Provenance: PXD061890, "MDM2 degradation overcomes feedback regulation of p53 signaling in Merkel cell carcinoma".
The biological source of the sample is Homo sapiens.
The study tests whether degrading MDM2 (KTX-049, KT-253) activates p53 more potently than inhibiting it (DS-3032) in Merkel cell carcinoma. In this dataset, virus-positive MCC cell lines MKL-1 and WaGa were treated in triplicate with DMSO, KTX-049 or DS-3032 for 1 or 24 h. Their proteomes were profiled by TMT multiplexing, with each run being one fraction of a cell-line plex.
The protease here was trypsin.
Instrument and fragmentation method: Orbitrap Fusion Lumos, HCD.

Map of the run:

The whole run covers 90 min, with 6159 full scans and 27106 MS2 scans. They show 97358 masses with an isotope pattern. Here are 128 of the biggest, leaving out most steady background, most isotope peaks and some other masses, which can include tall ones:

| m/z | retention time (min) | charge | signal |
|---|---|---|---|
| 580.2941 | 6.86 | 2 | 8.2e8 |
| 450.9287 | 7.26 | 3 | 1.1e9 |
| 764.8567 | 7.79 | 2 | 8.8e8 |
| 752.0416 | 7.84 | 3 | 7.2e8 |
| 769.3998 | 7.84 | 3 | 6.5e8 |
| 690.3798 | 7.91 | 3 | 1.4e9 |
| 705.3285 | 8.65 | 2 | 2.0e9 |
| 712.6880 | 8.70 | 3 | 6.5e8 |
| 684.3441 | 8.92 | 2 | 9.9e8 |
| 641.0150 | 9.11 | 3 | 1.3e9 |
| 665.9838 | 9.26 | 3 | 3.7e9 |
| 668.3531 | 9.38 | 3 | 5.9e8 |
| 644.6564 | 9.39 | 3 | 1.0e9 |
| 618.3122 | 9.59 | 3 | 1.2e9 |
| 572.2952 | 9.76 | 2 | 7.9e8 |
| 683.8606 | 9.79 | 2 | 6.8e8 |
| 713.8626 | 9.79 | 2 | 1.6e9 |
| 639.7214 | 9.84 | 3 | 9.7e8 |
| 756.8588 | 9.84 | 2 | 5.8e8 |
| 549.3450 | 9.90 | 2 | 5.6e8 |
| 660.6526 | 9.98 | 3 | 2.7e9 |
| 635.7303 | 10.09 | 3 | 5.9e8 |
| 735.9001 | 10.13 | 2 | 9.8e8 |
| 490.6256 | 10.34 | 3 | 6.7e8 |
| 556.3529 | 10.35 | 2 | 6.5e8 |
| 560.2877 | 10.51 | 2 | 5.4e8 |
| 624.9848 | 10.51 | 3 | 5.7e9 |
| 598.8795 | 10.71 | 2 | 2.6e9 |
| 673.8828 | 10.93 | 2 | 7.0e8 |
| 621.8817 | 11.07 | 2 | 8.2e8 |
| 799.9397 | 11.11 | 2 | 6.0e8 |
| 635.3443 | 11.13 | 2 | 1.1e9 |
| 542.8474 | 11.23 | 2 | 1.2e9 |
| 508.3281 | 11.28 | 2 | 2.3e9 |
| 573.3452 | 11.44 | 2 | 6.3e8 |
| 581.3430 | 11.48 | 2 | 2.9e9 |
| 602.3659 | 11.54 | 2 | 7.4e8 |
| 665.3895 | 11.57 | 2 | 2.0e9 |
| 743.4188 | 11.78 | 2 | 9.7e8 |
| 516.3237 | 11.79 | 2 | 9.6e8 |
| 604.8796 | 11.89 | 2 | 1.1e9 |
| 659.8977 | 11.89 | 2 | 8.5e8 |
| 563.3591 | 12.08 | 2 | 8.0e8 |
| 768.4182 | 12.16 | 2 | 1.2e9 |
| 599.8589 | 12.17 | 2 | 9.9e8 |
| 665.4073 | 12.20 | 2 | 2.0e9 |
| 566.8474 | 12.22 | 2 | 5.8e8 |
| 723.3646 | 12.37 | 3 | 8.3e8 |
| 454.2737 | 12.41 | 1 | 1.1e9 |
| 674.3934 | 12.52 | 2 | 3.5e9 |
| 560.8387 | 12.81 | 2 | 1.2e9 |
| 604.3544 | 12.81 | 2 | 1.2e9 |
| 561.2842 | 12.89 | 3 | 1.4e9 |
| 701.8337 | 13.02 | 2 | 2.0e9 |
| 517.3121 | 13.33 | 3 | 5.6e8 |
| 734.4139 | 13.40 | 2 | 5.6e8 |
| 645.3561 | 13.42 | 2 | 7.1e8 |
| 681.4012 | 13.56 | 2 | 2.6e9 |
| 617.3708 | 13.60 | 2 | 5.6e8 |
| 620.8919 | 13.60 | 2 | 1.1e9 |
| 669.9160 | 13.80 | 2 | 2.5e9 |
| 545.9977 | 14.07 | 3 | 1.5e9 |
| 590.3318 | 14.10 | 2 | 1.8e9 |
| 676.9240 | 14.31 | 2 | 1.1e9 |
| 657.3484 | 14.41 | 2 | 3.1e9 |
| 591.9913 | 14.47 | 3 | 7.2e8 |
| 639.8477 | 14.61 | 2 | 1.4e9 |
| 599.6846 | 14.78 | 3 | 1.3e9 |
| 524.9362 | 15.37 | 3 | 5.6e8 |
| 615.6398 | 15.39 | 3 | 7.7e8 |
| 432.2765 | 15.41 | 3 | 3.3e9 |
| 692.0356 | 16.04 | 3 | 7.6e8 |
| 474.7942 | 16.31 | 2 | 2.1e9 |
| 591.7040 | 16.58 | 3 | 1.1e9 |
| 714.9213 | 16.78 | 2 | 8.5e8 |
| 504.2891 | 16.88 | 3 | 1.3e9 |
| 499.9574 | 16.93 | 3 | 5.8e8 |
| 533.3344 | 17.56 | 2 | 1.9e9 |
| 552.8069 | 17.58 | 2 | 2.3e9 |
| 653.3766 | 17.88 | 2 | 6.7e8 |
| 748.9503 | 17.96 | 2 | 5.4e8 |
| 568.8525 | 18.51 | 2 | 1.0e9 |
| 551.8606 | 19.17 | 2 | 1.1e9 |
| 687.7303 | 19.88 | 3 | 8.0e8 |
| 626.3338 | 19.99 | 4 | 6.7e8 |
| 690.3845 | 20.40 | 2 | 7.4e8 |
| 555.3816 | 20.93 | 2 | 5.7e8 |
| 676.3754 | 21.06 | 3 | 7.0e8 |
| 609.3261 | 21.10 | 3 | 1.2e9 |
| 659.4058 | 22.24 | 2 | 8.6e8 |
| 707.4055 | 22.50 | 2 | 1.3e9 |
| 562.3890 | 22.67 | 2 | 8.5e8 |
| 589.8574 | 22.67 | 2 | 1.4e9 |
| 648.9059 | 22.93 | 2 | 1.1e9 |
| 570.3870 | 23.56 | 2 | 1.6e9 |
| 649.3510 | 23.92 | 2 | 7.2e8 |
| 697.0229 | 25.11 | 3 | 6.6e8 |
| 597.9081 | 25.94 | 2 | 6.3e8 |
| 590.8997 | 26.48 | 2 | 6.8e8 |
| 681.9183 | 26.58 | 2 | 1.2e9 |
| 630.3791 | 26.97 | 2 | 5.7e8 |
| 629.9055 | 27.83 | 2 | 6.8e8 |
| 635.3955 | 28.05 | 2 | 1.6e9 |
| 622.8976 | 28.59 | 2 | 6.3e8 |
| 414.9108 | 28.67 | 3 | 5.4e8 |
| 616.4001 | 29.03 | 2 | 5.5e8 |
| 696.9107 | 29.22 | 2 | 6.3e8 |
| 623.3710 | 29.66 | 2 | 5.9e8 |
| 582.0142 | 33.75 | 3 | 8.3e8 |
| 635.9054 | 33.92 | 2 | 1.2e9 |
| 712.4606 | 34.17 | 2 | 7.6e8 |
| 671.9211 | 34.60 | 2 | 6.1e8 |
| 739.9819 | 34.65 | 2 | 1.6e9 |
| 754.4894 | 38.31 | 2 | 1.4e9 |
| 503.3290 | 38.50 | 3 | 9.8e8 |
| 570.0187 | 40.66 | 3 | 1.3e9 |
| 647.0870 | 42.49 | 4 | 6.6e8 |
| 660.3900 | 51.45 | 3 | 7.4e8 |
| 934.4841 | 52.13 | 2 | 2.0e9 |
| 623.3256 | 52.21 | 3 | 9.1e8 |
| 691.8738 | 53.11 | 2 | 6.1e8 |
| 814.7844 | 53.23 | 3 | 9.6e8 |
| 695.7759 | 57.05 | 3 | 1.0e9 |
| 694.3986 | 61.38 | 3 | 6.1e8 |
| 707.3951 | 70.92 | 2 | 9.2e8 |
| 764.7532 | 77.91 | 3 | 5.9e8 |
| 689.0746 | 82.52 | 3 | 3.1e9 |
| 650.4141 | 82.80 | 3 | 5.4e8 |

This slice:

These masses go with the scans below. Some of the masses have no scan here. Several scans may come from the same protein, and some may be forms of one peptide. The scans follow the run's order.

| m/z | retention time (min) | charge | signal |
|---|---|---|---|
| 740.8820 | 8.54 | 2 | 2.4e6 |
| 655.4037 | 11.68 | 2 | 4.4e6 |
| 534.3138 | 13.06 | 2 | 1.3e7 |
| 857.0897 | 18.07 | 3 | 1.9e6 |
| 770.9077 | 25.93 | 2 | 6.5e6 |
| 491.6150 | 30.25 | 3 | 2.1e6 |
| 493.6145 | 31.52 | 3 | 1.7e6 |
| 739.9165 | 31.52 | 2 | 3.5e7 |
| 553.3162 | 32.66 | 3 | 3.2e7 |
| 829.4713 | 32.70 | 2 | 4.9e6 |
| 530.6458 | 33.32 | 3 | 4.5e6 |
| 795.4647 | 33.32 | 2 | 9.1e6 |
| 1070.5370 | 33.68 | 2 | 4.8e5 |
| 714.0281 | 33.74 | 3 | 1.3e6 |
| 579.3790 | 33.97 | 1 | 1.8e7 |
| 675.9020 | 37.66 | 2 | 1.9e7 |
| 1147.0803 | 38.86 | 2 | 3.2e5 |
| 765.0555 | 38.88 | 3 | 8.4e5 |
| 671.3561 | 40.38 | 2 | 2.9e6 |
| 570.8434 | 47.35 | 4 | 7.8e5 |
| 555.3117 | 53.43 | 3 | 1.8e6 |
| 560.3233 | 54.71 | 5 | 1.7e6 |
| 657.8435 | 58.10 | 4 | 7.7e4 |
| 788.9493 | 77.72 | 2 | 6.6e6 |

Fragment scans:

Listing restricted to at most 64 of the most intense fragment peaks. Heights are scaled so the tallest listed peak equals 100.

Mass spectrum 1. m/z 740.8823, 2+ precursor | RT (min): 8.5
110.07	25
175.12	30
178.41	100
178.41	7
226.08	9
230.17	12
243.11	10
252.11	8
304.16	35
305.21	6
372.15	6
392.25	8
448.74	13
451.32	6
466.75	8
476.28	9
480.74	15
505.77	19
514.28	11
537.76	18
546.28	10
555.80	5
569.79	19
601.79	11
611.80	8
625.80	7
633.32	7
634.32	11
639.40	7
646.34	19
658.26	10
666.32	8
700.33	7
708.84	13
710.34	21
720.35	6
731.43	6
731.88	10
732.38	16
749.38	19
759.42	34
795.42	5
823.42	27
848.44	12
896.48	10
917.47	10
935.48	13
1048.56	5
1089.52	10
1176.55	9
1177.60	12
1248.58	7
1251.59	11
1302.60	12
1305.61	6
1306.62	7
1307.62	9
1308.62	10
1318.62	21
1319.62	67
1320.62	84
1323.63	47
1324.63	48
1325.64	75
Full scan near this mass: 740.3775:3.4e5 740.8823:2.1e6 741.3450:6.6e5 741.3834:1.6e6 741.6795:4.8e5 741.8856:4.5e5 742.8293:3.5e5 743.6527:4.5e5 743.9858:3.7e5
Likeliest peptide: (tmtpro)-SGGNEVSIEER
Conf.: very high, 99%
From: WD repeat-containing protein 43 (WDR43, Q15061)
Matched peaks: 175.12 y(1) | 304.16 y(2) | 633.32 y(5) | 732.38 y(6) | 1089.52 y(10) | 392.25 b(1) | 749.38 b(5) | 848.44 b(6) | 935.48 b(7) | 1048.56 b(8) | 1177.60 b(9) | 917.47 b(7)-H2O | 731.88 precursor-H2O++ | 305.21 cleaved tag

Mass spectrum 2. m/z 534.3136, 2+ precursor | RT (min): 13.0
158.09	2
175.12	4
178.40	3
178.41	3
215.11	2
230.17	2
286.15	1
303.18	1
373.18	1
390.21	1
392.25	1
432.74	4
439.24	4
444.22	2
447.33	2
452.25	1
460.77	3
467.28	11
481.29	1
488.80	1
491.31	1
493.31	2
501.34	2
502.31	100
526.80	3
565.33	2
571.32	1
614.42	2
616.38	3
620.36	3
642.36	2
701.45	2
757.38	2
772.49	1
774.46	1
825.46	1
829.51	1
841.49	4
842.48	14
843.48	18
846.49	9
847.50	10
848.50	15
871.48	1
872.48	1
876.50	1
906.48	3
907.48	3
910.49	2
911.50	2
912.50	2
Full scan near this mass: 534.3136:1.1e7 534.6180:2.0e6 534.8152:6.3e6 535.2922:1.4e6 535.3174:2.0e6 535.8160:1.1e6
Likeliest peptide: (tmtpro)-M(ox)LLSAGR
Conf.: high, 90%
From: WD repeat-containing protein 43 (WDR43, Q15061)
Matched peaks: 175.12 y(1) | 303.18 y(3) | 390.21 y(4) | 616.38 y(6) | 452.25 b(1) | 565.33 b(2) | 158.09 y(1)-NH3 | 215.11 y(2)-NH3 | 286.15 y(3)-NH3 | 373.18 y(4)-NH3 | 501.34 b(2)-CH4SO | 614.42 b(3)-CH4SO | 701.45 b(4)-CH4SO | 772.49 b(5)-CH4SO | 829.51 b(6)-CH4SO | 502.31 precursor-CH4SO++
Probably co-isolated: (tmtpro)-SVEPQDAGPLER (3+, m/z 534.62): 491.31 b(2) | 571.32 y(5) | 620.36 b(3) | 642.36 y(6) | 757.38 y(7)

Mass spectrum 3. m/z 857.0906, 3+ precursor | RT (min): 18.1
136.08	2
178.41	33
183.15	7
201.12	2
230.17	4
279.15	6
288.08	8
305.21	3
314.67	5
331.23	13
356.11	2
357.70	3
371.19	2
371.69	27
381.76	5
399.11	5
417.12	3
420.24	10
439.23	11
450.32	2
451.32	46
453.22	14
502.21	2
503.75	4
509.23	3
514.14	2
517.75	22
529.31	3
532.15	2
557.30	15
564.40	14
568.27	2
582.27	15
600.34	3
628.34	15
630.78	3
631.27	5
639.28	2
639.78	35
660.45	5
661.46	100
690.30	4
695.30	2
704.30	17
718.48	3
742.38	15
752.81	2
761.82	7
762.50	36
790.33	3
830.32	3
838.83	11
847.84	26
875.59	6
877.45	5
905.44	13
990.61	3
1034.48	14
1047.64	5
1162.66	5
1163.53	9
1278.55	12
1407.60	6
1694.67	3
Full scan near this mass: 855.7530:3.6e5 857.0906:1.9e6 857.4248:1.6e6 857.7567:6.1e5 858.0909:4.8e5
Likeliest peptide: (tmtpro)-DHANYEEDEN(deam)GDITPIK(tmtpro)
Conf.: very high, 99%
From: M-phase phosphoprotein 6 (MPHOSPH6, Q99547)
Matched peaks: 451.32 y(1) | 564.40 y(2) | 661.46 y(3) | 331.23 y(3)++ | 762.50 y(4) | 381.76 y(4)++ | 875.59 y(5) | 990.61 y(6) | 1047.64 y(7) | 1162.66 y(8) | 420.24 b(1) | 557.30 b(2) | 279.15 b(2)++ | 628.34 b(3) | 314.67 b(3)++ | 742.38 b(4) | 371.69 b(4)++ | 905.44 b(5) | 453.22 b(5)++ | 1034.48 b(6) | 517.75 b(6)++ | 1163.53 b(7) | 582.27 b(7)++ | 1278.55 b(8) | 639.78 b(8)++ | 1407.60 b(9) | 704.30 b(9)++ | 761.82 b(10)++ | 790.33 b(11)++ | 1694.67 b(12) | 847.84 b(12)++ | 509.23 b(6)-NH3++ | 630.78 b(8)-H2O++ | 631.27 b(8)-NH3++ | 695.30 b(9)-H2O++ | 752.81 b(10)-H2O++ | 838.83 b(12)-H2O++ | 529.31 a(2) | 600.34 a(3) | 877.45 a(5) | 288.08 internal-N(deam)GD | 417.12 internal-DEN(deam)G | 136.08 imm. Y | 305.21 cleaved tag

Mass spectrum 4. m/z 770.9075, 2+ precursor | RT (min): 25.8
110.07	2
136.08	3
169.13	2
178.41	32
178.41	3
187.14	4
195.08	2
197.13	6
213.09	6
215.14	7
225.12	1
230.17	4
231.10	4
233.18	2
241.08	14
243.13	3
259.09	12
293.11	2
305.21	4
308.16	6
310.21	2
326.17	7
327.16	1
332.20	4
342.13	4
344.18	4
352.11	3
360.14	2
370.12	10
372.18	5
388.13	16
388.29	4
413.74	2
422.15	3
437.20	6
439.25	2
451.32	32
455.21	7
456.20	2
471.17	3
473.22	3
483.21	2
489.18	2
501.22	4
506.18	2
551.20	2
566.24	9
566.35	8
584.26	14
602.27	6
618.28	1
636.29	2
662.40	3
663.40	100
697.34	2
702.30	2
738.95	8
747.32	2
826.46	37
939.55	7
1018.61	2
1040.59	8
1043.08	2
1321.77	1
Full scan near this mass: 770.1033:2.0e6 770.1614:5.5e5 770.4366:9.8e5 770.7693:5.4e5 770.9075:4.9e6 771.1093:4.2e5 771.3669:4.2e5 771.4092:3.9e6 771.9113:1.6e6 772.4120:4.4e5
Likeliest peptide: EEEITLYPDK(tmtpro)
Conf.: very high, 99%
From: Ubiquitin carboxyl-terminal hydrolase 7 (USP7, Q93009)
Matched peaks: 451.32 y(1) | 566.35 y(2) | 663.40 y(3) | 826.46 y(4) | 939.55 y(5) | 1040.59 y(6) | 259.09 b(2) | 388.13 b(3) | 501.22 b(4) | 602.27 b(5) | 241.08 b(2)-H2O | 370.12 b(3)-H2O | 483.21 b(4)-H2O | 584.26 b(5)-H2O | 697.34 b(6)-H2O | 231.10 a(2) | 360.14 a(3) | 473.22 a(4) | 187.14 internal-IT-CO | 197.13 internal-IT-H2O | 213.09 internal-PD | 215.14 internal-IT | 225.12 internal-EI-H2O | 243.13 internal-EI | 326.17 internal-EIT-H2O | 344.18 internal-EIT | 372.18 internal-EEI | 136.08 imm. Y | 305.21 cleaved tag

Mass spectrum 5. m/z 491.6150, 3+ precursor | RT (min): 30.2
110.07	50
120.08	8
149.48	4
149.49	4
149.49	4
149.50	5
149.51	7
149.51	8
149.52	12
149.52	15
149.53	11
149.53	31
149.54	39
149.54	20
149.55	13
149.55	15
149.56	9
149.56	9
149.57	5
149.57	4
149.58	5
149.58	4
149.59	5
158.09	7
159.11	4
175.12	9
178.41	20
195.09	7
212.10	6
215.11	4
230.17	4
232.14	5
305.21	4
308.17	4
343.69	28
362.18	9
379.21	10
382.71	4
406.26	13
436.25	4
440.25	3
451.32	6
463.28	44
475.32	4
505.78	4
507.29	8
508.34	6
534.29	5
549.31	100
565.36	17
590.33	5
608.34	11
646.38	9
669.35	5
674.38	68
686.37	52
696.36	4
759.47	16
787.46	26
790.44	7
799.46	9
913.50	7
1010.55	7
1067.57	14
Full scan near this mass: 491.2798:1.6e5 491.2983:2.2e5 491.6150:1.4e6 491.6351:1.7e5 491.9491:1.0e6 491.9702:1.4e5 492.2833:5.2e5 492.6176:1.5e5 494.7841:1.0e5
Likeliest peptide: (tmtpro)-TGPNLHGLFGR
Conf.: very high, 99%
From: Cytochrome c (CYCS, P99999)
Matched peaks: 175.12 y(1) | 232.14 y(2) | 379.21 y(3) | 549.31 y(5) | 686.37 y(6) | 343.69 y(6)++ | 799.46 y(7) | 913.50 y(8) | 1010.55 y(9) | 505.78 y(9)++ | 1067.57 y(10) | 534.29 y(10)++ | 406.26 b(1) | 463.28 b(2) | 674.38 b(4) | 787.46 b(5) | 158.09 y(1)-NH3 | 215.11 y(2)-NH3 | 362.18 y(3)-NH3 | 669.35 y(6)-NH3 | 646.38 a(4) | 759.47 a(5) | 195.09 internal-HG | 212.10 internal-PN | 308.17 internal-LHG | 110.07 imm. H | 120.08 imm. F | 305.21 cleaved tag

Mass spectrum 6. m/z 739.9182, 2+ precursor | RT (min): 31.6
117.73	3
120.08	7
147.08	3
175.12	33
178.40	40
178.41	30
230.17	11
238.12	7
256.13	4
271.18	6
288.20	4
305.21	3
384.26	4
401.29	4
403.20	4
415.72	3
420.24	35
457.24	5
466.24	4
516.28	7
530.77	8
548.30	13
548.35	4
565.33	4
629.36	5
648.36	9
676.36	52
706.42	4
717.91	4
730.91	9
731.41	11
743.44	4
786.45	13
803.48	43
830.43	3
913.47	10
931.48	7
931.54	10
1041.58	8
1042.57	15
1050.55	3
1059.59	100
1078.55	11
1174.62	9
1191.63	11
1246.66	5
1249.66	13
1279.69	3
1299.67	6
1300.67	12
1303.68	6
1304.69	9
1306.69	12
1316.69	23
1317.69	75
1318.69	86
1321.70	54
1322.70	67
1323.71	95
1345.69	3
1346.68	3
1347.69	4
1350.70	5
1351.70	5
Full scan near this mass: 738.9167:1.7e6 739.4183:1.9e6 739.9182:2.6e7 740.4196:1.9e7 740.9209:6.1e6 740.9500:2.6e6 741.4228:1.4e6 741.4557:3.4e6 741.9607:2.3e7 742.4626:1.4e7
Likeliest peptide: (tmtpro)-DQQPGTFLLR
Conf.: very high, 99%
From: Signal transducer and activator of transcription 1-alpha/beta (STAT1, P42224)
Matched peaks: 175.12 y(1) | 288.20 y(2) | 401.29 y(3) | 548.35 y(4) | 706.42 y(6) | 803.48 y(7) | 931.54 y(8) | 1059.59 y(9) | 420.24 b(1) | 548.30 b(2) | 676.36 b(3) | 830.43 b(5) | 931.48 b(6) | 1078.55 b(7) | 1191.63 b(8) | 271.18 y(2)-NH3 | 384.26 y(3)-NH3 | 786.45 y(7)-NH3 | 1041.58 y(9)-H2O | 1042.57 y(9)-NH3 | 913.47 b(6)-H2O | 648.36 a(3) | 1050.55 a(7) | 730.91 precursor-H2O++ | 731.41 precursor-NH3++ | 238.12 internal-PGT-H2O | 256.13 internal-PGT | 403.20 internal-PGTF | 516.28 internal-PGTFL | 629.36 internal-PGTFLL | 120.08 imm. F | 305.21 cleaved tag

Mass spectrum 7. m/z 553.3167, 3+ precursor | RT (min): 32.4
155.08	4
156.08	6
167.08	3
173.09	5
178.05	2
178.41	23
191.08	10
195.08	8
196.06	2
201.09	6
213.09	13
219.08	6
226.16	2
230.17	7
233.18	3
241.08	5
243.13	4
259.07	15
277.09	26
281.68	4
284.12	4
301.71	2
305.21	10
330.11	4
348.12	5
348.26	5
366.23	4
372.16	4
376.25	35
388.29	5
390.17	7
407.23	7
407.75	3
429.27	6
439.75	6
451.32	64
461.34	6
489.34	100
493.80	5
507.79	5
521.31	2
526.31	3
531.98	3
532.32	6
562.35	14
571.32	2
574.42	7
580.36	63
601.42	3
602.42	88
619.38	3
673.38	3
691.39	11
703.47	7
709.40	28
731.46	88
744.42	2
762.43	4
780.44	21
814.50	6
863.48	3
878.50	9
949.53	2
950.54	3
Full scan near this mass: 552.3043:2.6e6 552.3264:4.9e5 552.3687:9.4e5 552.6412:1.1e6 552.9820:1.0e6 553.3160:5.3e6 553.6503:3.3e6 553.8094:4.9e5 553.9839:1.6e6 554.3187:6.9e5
Likeliest peptide: (tmtpro)-ALLEM(ox)AEEK(tmtpro)
Conf.: very high, 99%
From: Alpha-taxilin (TXLNA, P40222)
Matched peaks: 451.32 y(1) | 226.16 y(1)++ | 580.36 y(2) | 709.40 y(3) | 780.44 y(4) | 376.25 b(1) | 489.34 b(2) | 602.42 b(3) | 731.46 b(4) | 878.50 b(5) | 949.53 b(6) | 562.35 y(2)-H2O | 281.68 y(2)-H2O++ | 691.39 y(3)-H2O | 762.43 y(4)-H2O | 863.48 y(5)-CH4SO | 814.50 b(5)-CH4SO | 348.26 a(1) | 461.34 a(2) | 574.42 a(3) | 703.47 a(4) | 531.98 precursor-CH4SO+++ | 173.09 internal-AE-CO | 191.08 internal-M(ox)A-CO | 201.09 internal-AE | 219.08 internal-M(ox)A | 243.13 internal-LE | 259.07 internal-EM(ox)-H2O | 277.09 internal-EM(ox) | 330.11 internal-EM(ox)A-H2O | 348.12 internal-EM(ox)A | 372.16 internal-LEM(ox)-H2O | 390.17 internal-LEM(ox) | 305.21 cleaved tag | 950.54 b(6) 13C

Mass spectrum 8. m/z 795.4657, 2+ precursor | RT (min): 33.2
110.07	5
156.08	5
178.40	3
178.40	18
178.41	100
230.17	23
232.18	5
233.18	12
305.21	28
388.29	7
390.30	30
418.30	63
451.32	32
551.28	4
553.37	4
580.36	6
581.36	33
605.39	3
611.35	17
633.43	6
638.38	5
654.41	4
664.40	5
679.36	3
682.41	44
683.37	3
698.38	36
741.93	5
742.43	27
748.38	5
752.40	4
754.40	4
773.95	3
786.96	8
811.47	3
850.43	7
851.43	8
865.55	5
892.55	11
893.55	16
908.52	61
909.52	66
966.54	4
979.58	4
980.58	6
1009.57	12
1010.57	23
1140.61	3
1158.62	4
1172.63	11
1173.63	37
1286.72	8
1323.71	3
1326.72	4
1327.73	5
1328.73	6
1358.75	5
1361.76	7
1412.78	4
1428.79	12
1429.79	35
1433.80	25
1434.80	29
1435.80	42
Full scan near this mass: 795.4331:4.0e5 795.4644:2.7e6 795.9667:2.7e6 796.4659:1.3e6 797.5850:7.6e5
Likeliest peptide: (tmtpro)-IYTPISC(cam)K(tmtpro)
Conf.: very high, 99%
From: Ubiquitin carboxyl-terminal hydrolase 7 (USP7, Q93009)
Matched peaks: 451.32 y(1) | 611.35 y(2) | 698.38 y(3) | 811.47 y(4) | 908.52 y(5) | 1009.57 y(6) | 1172.63 y(7) | 418.30 b(1) | 581.36 b(2) | 682.41 b(3) | 892.55 b(5) | 979.58 b(6) | 664.40 b(3)-H2O | 390.30 a(1) | 553.37 a(2) | 654.41 a(3) | 305.21 cleaved tag | 909.52 y(5) 13C

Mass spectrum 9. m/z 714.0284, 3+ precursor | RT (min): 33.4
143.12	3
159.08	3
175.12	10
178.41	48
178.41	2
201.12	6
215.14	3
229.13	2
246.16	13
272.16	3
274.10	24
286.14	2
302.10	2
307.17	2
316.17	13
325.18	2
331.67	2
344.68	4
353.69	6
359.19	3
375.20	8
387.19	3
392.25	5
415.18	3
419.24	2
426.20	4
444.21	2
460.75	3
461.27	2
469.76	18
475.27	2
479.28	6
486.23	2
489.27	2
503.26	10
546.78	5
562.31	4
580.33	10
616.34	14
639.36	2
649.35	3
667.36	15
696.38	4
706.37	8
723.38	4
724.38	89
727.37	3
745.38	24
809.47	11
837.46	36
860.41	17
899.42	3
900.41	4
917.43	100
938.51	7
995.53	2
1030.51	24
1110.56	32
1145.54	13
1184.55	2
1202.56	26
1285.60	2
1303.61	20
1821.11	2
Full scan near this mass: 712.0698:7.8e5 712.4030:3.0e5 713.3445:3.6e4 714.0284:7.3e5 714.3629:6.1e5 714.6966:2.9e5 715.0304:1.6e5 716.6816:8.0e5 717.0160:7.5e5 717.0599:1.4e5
Likeliest peptide: (tmtpro)-SSTSGITGDIGDELQEAR
Conf.: very high, 99%
From: Chromodomain-helicase-DNA-binding protein 6 (CHD6, Q8TD26)
Matched peaks: 175.12 y(1) | 246.16 y(2) | 375.20 y(3) | 503.26 y(4) | 616.34 y(5) | 745.38 y(6) | 860.41 y(7) | 917.43 y(8) | 1030.51 y(9) | 1145.54 y(10) | 1202.56 y(11) | 1303.61 y(12) | 392.25 b(1) | 479.28 b(2) | 580.33 b(3) | 667.36 b(4) | 724.38 b(5) | 837.46 b(6) | 938.51 b(7) | 995.53 b(8) | 1110.56 b(9) | 229.13 y(2)-NH3 | 486.23 y(4)-NH3 | 727.37 y(6)-H2O | 899.42 y(8)-H2O | 900.41 y(8)-NH3 | 1184.55 y(11)-H2O | 1285.60 y(12)-H2O | 461.27 b(2)-H2O | 562.31 b(3)-H2O | 649.35 b(4)-H2O | 706.37 b(5)-H2O | 639.36 a(4) | 696.38 a(5) | 809.47 a(6) | 159.08 internal-TG | 215.14 internal-IT | 272.16 internal-GIT | 274.10 internal-TGD | 286.14 internal-GDI | 302.10 internal-GDE | 359.19 internal-TSGI | 387.19 internal-ITGD | 415.18 internal-IGDE

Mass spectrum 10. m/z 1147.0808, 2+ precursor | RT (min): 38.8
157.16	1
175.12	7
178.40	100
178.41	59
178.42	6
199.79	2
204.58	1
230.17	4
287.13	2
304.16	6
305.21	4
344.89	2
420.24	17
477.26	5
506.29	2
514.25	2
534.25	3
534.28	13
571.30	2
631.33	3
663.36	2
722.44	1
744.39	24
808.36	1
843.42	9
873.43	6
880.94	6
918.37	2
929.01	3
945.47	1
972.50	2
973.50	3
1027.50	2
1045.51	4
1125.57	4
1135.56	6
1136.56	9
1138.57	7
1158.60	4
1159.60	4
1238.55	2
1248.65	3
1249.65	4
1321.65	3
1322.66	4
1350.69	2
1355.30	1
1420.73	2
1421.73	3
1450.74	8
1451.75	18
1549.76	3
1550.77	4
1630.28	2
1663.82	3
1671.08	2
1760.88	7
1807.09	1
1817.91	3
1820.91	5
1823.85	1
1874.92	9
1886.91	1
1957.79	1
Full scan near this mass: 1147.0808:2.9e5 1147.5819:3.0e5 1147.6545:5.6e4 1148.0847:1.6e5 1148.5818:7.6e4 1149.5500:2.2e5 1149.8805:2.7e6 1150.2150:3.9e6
Likeliest peptide: (tmtpro)-DGGPPDTTIYVEPITEER
Conf.: very high, 99%
From: Chromodomain-helicase-DNA-binding protein 6 (CHD6, Q8TD26)
Matched peaks: 175.12 y(1) | 304.16 y(2) | 534.25 y(4) | 744.39 y(6) | 873.43 y(7) | 972.50 y(8) | 1135.56 y(9) | 1248.65 y(10) | 1450.74 y(12) | 420.24 b(1) | 477.26 b(2) | 534.28 b(3) | 631.33 b(4) | 843.42 b(6) | 1045.51 b(8) | 1158.60 b(9) | 1321.65 b(10) | 1420.73 b(11) | 1549.76 b(12) | 287.13 y(2)-NH3 | 1027.50 b(8)-H2O | 506.29 a(3) | 1138.57 precursor-NH3++ | 305.21 cleaved tag | 1159.60 b(9) 13C | 1249.65 y(10) 13C | 1322.66 b(10) 13C | 1550.77 b(12) 13C

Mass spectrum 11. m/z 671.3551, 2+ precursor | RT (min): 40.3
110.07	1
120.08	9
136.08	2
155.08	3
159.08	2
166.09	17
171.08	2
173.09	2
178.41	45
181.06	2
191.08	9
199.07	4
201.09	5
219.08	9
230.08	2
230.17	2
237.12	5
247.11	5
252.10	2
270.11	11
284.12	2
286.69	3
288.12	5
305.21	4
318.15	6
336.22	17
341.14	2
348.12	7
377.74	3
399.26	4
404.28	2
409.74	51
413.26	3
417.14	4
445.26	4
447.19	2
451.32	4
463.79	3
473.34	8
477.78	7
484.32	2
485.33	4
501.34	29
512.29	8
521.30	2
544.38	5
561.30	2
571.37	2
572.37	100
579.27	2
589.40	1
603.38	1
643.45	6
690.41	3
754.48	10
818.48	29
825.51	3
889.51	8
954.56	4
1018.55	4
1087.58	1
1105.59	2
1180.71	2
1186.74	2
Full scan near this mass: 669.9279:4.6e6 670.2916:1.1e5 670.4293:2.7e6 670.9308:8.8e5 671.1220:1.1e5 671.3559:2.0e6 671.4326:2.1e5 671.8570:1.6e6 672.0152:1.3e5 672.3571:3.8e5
Likeliest peptide: (tmtpro)-PVAVM(ox)AESAF
Conf.: very high, 99%
From: COP9 signalosome complex subunit 8 (COPS8, Q99627)
Matched peaks: 166.09 y(1) | 237.12 y(2) | 501.34 b(2) | 572.37 b(3) | 818.48 b(5) | 889.51 b(6) | 1018.55 b(7) | 1105.59 b(8) | 754.48 b(5)-CH4SO | 825.51 b(6)-CH4SO | 954.56 b(7)-CH4SO | 1087.58 b(8)-H2O | 473.34 a(2) | 544.38 a(3) | 159.08 internal-SA | 173.09 internal-AE-CO | 191.08 internal-M(ox)A-CO | 201.09 internal-AE | 219.08 internal-M(ox)A | 247.11 internal-VM(ox) | 270.11 internal-AES-H2O | 288.12 internal-AES | 318.15 internal-AVM(ox) | 348.12 internal-M(ox)AE | 447.19 internal-VM(ox)AE | 120.08 imm. F | 305.21 cleaved tag

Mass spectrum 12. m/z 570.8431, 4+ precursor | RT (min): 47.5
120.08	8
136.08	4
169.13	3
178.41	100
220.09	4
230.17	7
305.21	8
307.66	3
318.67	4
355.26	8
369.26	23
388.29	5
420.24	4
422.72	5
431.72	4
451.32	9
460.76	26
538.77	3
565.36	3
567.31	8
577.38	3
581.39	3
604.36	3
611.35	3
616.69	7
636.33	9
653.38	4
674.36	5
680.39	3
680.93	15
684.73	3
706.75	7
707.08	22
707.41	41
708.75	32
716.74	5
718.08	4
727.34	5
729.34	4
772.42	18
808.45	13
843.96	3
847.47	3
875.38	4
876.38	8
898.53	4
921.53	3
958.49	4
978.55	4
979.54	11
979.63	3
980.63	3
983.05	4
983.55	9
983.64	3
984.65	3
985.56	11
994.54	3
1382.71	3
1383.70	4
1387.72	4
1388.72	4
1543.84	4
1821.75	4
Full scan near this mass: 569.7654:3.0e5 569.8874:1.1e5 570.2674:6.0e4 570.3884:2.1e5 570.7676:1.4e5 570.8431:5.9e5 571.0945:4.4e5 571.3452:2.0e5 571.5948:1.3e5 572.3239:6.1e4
Likeliest peptide: (tmtpro)-K(tmtpro)PVAGALDVSFNK(tmtpro) with a sodium ion in place of a proton (+21.982 Da); the site is not settled
Conf.: low, 40%
From: COP9 signalosome complex subunit 8 (COPS8, Q99627), if the peptide is right
Matched peaks: 451.32 y(1) | 565.36 y(2) | 898.53 y(5) | 674.36 y(10)++ | 1543.84 y(12) | 772.42 y(12)++ | 369.26 b(1)++ | 120.08 imm. F | 305.21 cleaved tag

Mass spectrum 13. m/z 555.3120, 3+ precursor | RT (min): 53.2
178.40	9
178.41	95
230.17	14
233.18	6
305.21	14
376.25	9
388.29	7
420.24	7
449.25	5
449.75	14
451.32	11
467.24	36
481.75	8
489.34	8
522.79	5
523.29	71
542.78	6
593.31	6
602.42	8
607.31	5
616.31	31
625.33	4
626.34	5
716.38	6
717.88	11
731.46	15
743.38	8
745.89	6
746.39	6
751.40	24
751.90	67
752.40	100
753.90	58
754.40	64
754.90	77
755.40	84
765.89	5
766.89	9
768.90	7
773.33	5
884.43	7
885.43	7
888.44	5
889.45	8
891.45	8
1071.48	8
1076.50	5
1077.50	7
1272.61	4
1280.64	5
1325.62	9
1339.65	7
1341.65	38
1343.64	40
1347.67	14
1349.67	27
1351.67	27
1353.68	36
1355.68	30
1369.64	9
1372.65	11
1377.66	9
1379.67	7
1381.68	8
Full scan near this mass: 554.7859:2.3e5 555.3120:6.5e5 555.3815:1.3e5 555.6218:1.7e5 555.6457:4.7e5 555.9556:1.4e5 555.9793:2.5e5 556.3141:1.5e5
Likeliest peptide: (tmtpro)-ALLEMAEEK(tmtpro) plus a sodium ion in place of a proton (+21.982 Da), site not determined
Conf.: very low, 25%
From: Alpha-taxilin (TXLNA, P40222), if the peptide is right
Matched peaks: 451.32 y(1) | 467.24 y(5)++ | 376.25 b(1) | 489.34 b(2) | 602.42 b(3) | 731.46 b(4) | 305.21 cleaved tag

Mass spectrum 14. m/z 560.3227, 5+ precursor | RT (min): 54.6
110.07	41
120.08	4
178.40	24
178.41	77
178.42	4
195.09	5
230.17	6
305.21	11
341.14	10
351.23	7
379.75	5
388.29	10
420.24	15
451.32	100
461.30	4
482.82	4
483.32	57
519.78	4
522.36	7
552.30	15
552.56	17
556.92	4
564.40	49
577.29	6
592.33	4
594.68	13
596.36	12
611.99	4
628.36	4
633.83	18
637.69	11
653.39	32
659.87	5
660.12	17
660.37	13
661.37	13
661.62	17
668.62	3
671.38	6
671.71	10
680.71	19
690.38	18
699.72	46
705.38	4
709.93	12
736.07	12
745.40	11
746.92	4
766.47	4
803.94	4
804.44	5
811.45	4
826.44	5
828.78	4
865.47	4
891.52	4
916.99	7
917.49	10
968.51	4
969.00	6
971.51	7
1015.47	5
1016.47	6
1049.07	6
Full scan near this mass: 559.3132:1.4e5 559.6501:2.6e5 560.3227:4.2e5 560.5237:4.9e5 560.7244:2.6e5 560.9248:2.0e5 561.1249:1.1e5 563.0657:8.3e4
Likeliest peptide: (tmtpro)-DLK(tmtpro)PENILLDDNMNIK(tmtpro)
Conf.: very high, 99%
From: Phosphorylase b kinase gamma catalytic chain, skeletal muscle/heart isoform (PHKG1, Q16816)
Matched peaks: 451.32 y(1) | 564.40 y(2) | 519.78 y(6)++ | 577.29 y(7)++ | 633.83 y(8)++ | 690.38 y(9)++ | 746.92 y(10)++ | 803.94 y(11)++ | 916.99 y(13)++ | 420.24 b(1) | 483.32 b(3)++ | 596.36 b(5)++ | 653.39 b(6)++ | 709.93 b(7)++ | 766.47 b(8)++ | 556.92 precursor-NH3^5 | 341.14 internal-PEN | 305.21 cleaved tag | 804.44 y(11)++ 13C | 917.49 y(13)++ 13C

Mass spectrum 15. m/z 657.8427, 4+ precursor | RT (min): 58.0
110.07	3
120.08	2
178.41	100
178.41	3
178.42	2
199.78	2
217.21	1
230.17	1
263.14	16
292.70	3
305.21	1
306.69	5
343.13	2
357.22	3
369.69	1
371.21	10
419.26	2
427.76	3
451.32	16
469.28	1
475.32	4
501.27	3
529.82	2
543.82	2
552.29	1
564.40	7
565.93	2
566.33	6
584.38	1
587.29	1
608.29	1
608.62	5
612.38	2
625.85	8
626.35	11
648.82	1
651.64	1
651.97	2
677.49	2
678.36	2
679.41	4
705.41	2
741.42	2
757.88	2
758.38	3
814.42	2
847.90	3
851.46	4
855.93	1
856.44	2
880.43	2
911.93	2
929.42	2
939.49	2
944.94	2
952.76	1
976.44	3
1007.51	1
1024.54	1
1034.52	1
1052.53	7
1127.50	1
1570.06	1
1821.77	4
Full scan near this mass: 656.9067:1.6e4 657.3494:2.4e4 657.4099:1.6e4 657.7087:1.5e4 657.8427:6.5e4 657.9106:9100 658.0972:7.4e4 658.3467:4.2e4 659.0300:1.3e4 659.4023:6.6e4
Likeliest peptide: (tmtpro)-LGHELMLC(cam)APDDQELLK(tmtpro), carrying a potassium ion in place of a proton (+37.956 Da) at an undetermined site
Conf.: high, 90%
From: HAUS augmin-like complex subunit 7 (HAUS7, Q99871)
Matched peaks: 451.32 y(1) | 564.40 y(2) | 677.49 y(3) | 475.32 b(2) | 612.38 b(3) | 306.69 b(3)++ | 741.42 b(4) | 371.21 b(4)++ | 427.76 b(5)++ | 584.38 a(3) | 110.07 imm. H | 305.21 cleaved tag

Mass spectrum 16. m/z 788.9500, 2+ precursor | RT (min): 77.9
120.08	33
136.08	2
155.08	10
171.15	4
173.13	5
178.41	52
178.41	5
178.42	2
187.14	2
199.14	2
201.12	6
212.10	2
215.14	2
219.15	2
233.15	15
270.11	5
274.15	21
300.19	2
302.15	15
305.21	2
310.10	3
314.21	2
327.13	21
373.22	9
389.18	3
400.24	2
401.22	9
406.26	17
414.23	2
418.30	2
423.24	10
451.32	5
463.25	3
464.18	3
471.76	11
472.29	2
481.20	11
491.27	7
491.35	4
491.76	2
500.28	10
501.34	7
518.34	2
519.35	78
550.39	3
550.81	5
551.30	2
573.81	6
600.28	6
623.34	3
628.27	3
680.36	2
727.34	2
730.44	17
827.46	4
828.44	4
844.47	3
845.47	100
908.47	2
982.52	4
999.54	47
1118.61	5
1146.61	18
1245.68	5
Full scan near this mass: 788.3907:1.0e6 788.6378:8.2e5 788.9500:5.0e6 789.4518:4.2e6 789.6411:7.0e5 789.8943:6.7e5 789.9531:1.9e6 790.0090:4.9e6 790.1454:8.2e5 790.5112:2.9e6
Likeliest peptide: (tmtpro)-TIPNDPGFVVTL
Conf.: very high, 99%
From: Ubiquitin carboxyl-terminal hydrolase 7 (USP7, Q93009)
Matched peaks: 233.15 y(2) | 406.26 b(1) | 519.35 b(2) | 730.44 b(4) | 845.47 b(5) | 999.54 b(7) | 1146.61 b(8) | 1245.68 b(9) | 215.14 y(2)-H2O | 314.21 y(3)-H2O | 501.34 b(2)-H2O | 827.46 b(5)-H2O | 828.44 b(5)-NH3 | 982.52 b(7)-NH3 | 491.35 a(2) | 1118.61 a(8) | 155.08 internal-PG | 171.15 internal-VV-CO | 173.13 internal-VT-CO | 199.14 internal-VV | 201.12 internal-VT | 212.10 internal-PN | 270.11 internal-DPG | 300.19 internal-VVT | 302.15 internal-PGF | 327.13 internal-PND | 401.22 internal-PGFV | 481.20 internal-PNDPG | 628.27 internal-PNDPGF | 120.08 imm. F | 305.21 cleaved tag

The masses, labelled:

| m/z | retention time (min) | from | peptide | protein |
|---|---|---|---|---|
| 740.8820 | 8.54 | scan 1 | (tmtpro)-SGGNEVSIEER | WDR43 |
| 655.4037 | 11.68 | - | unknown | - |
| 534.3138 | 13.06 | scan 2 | (tmtpro)-M(ox)LLSAGR | WDR43 |
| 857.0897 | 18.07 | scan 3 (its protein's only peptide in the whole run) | (tmtpro)-DHANYEEDEN(deam)GDITPIK(tmtpro) | MPHOSPH6 (rests on one peptide) |
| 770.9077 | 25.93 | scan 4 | EEEITLYPDK(tmtpro) | USP7 |
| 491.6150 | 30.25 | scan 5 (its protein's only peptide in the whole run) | (tmtpro)-TGPNLHGLFGR | CYCS (rests on one peptide) |
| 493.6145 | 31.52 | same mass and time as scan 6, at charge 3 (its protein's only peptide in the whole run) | (tmtpro)-DQQPGTFLLR | STAT1 (rests on one peptide) |
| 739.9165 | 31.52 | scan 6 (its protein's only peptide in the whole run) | (tmtpro)-DQQPGTFLLR | STAT1 (rests on one peptide) |
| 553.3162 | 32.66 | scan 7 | (tmtpro)-ALLEM(ox)AEEK(tmtpro) | TXLNA |
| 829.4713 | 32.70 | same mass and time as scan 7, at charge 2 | (tmtpro)-ALLEM(ox)AEEK(tmtpro) | TXLNA |
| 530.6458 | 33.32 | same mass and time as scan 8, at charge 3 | (tmtpro)-IYTPISC(cam)K(tmtpro) | USP7 |
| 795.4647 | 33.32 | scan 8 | (tmtpro)-IYTPISC(cam)K(tmtpro) | USP7 |
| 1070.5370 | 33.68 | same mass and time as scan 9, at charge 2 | (tmtpro)-SSTSGITGDIGDELQEAR | CHD6 |
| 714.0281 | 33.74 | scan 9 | (tmtpro)-SSTSGITGDIGDELQEAR | CHD6 |
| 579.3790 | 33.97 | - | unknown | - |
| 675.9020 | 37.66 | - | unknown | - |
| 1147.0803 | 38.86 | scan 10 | (tmtpro)-DGGPPDTTIYVEPITEER | CHD6 |
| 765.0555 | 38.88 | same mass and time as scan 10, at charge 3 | (tmtpro)-DGGPPDTTIYVEPITEER | CHD6 |
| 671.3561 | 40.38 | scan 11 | (tmtpro)-PVAVM(ox)AESAF | COPS8 |
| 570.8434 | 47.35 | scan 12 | (tmtpro)-K(tmtpro)PVAGALDVSFNK(tmtpro) with a sodium ion in place of a proton (+21.982 Da) (unlocalised) (only a guess) | COPS8, if the peptide is right |
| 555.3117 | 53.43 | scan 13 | (tmtpro)-ALLEMAEEK(tmtpro) and a sodium ion in place of a proton (+21.982 Da), position not fixed by the fragments (only a guess) | TXLNA, if the peptide is right |
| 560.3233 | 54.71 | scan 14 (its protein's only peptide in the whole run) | (tmtpro)-DLK(tmtpro)PENILLDDNMNIK(tmtpro) | PHKG1 (rests on one peptide) |
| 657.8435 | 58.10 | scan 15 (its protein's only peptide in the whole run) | (tmtpro)-LGHELMLC(cam)APDDQELLK(tmtpro) with a potassium ion in place of a proton (+37.956 Da) (unlocalised) | HAUS7 (rests on one peptide) |
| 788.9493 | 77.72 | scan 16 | (tmtpro)-TIPNDPGFVVTL | USP7 |

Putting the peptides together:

- Scans 1 and 2: 2 peptides of WD repeat-containing protein 43 (WDR43, Q15061). These scans cover residues 182-188 and 431-441 of its 677 residues.
- Scans 4, 8 and 16: 3 peptides of Ubiquitin carboxyl-terminal hydrolase 7 (USP7, Q93009). These scans cover residues 705-712, 802-813 and 905-914 of its 1102 residues.
- Scans 9 and 10: 2 peptides of Chromodomain-helicase-DNA-binding protein 6 (CHD6, Q8TD26). These scans cover residues 1517-1534 and 2055-2072 of its 2715 residues.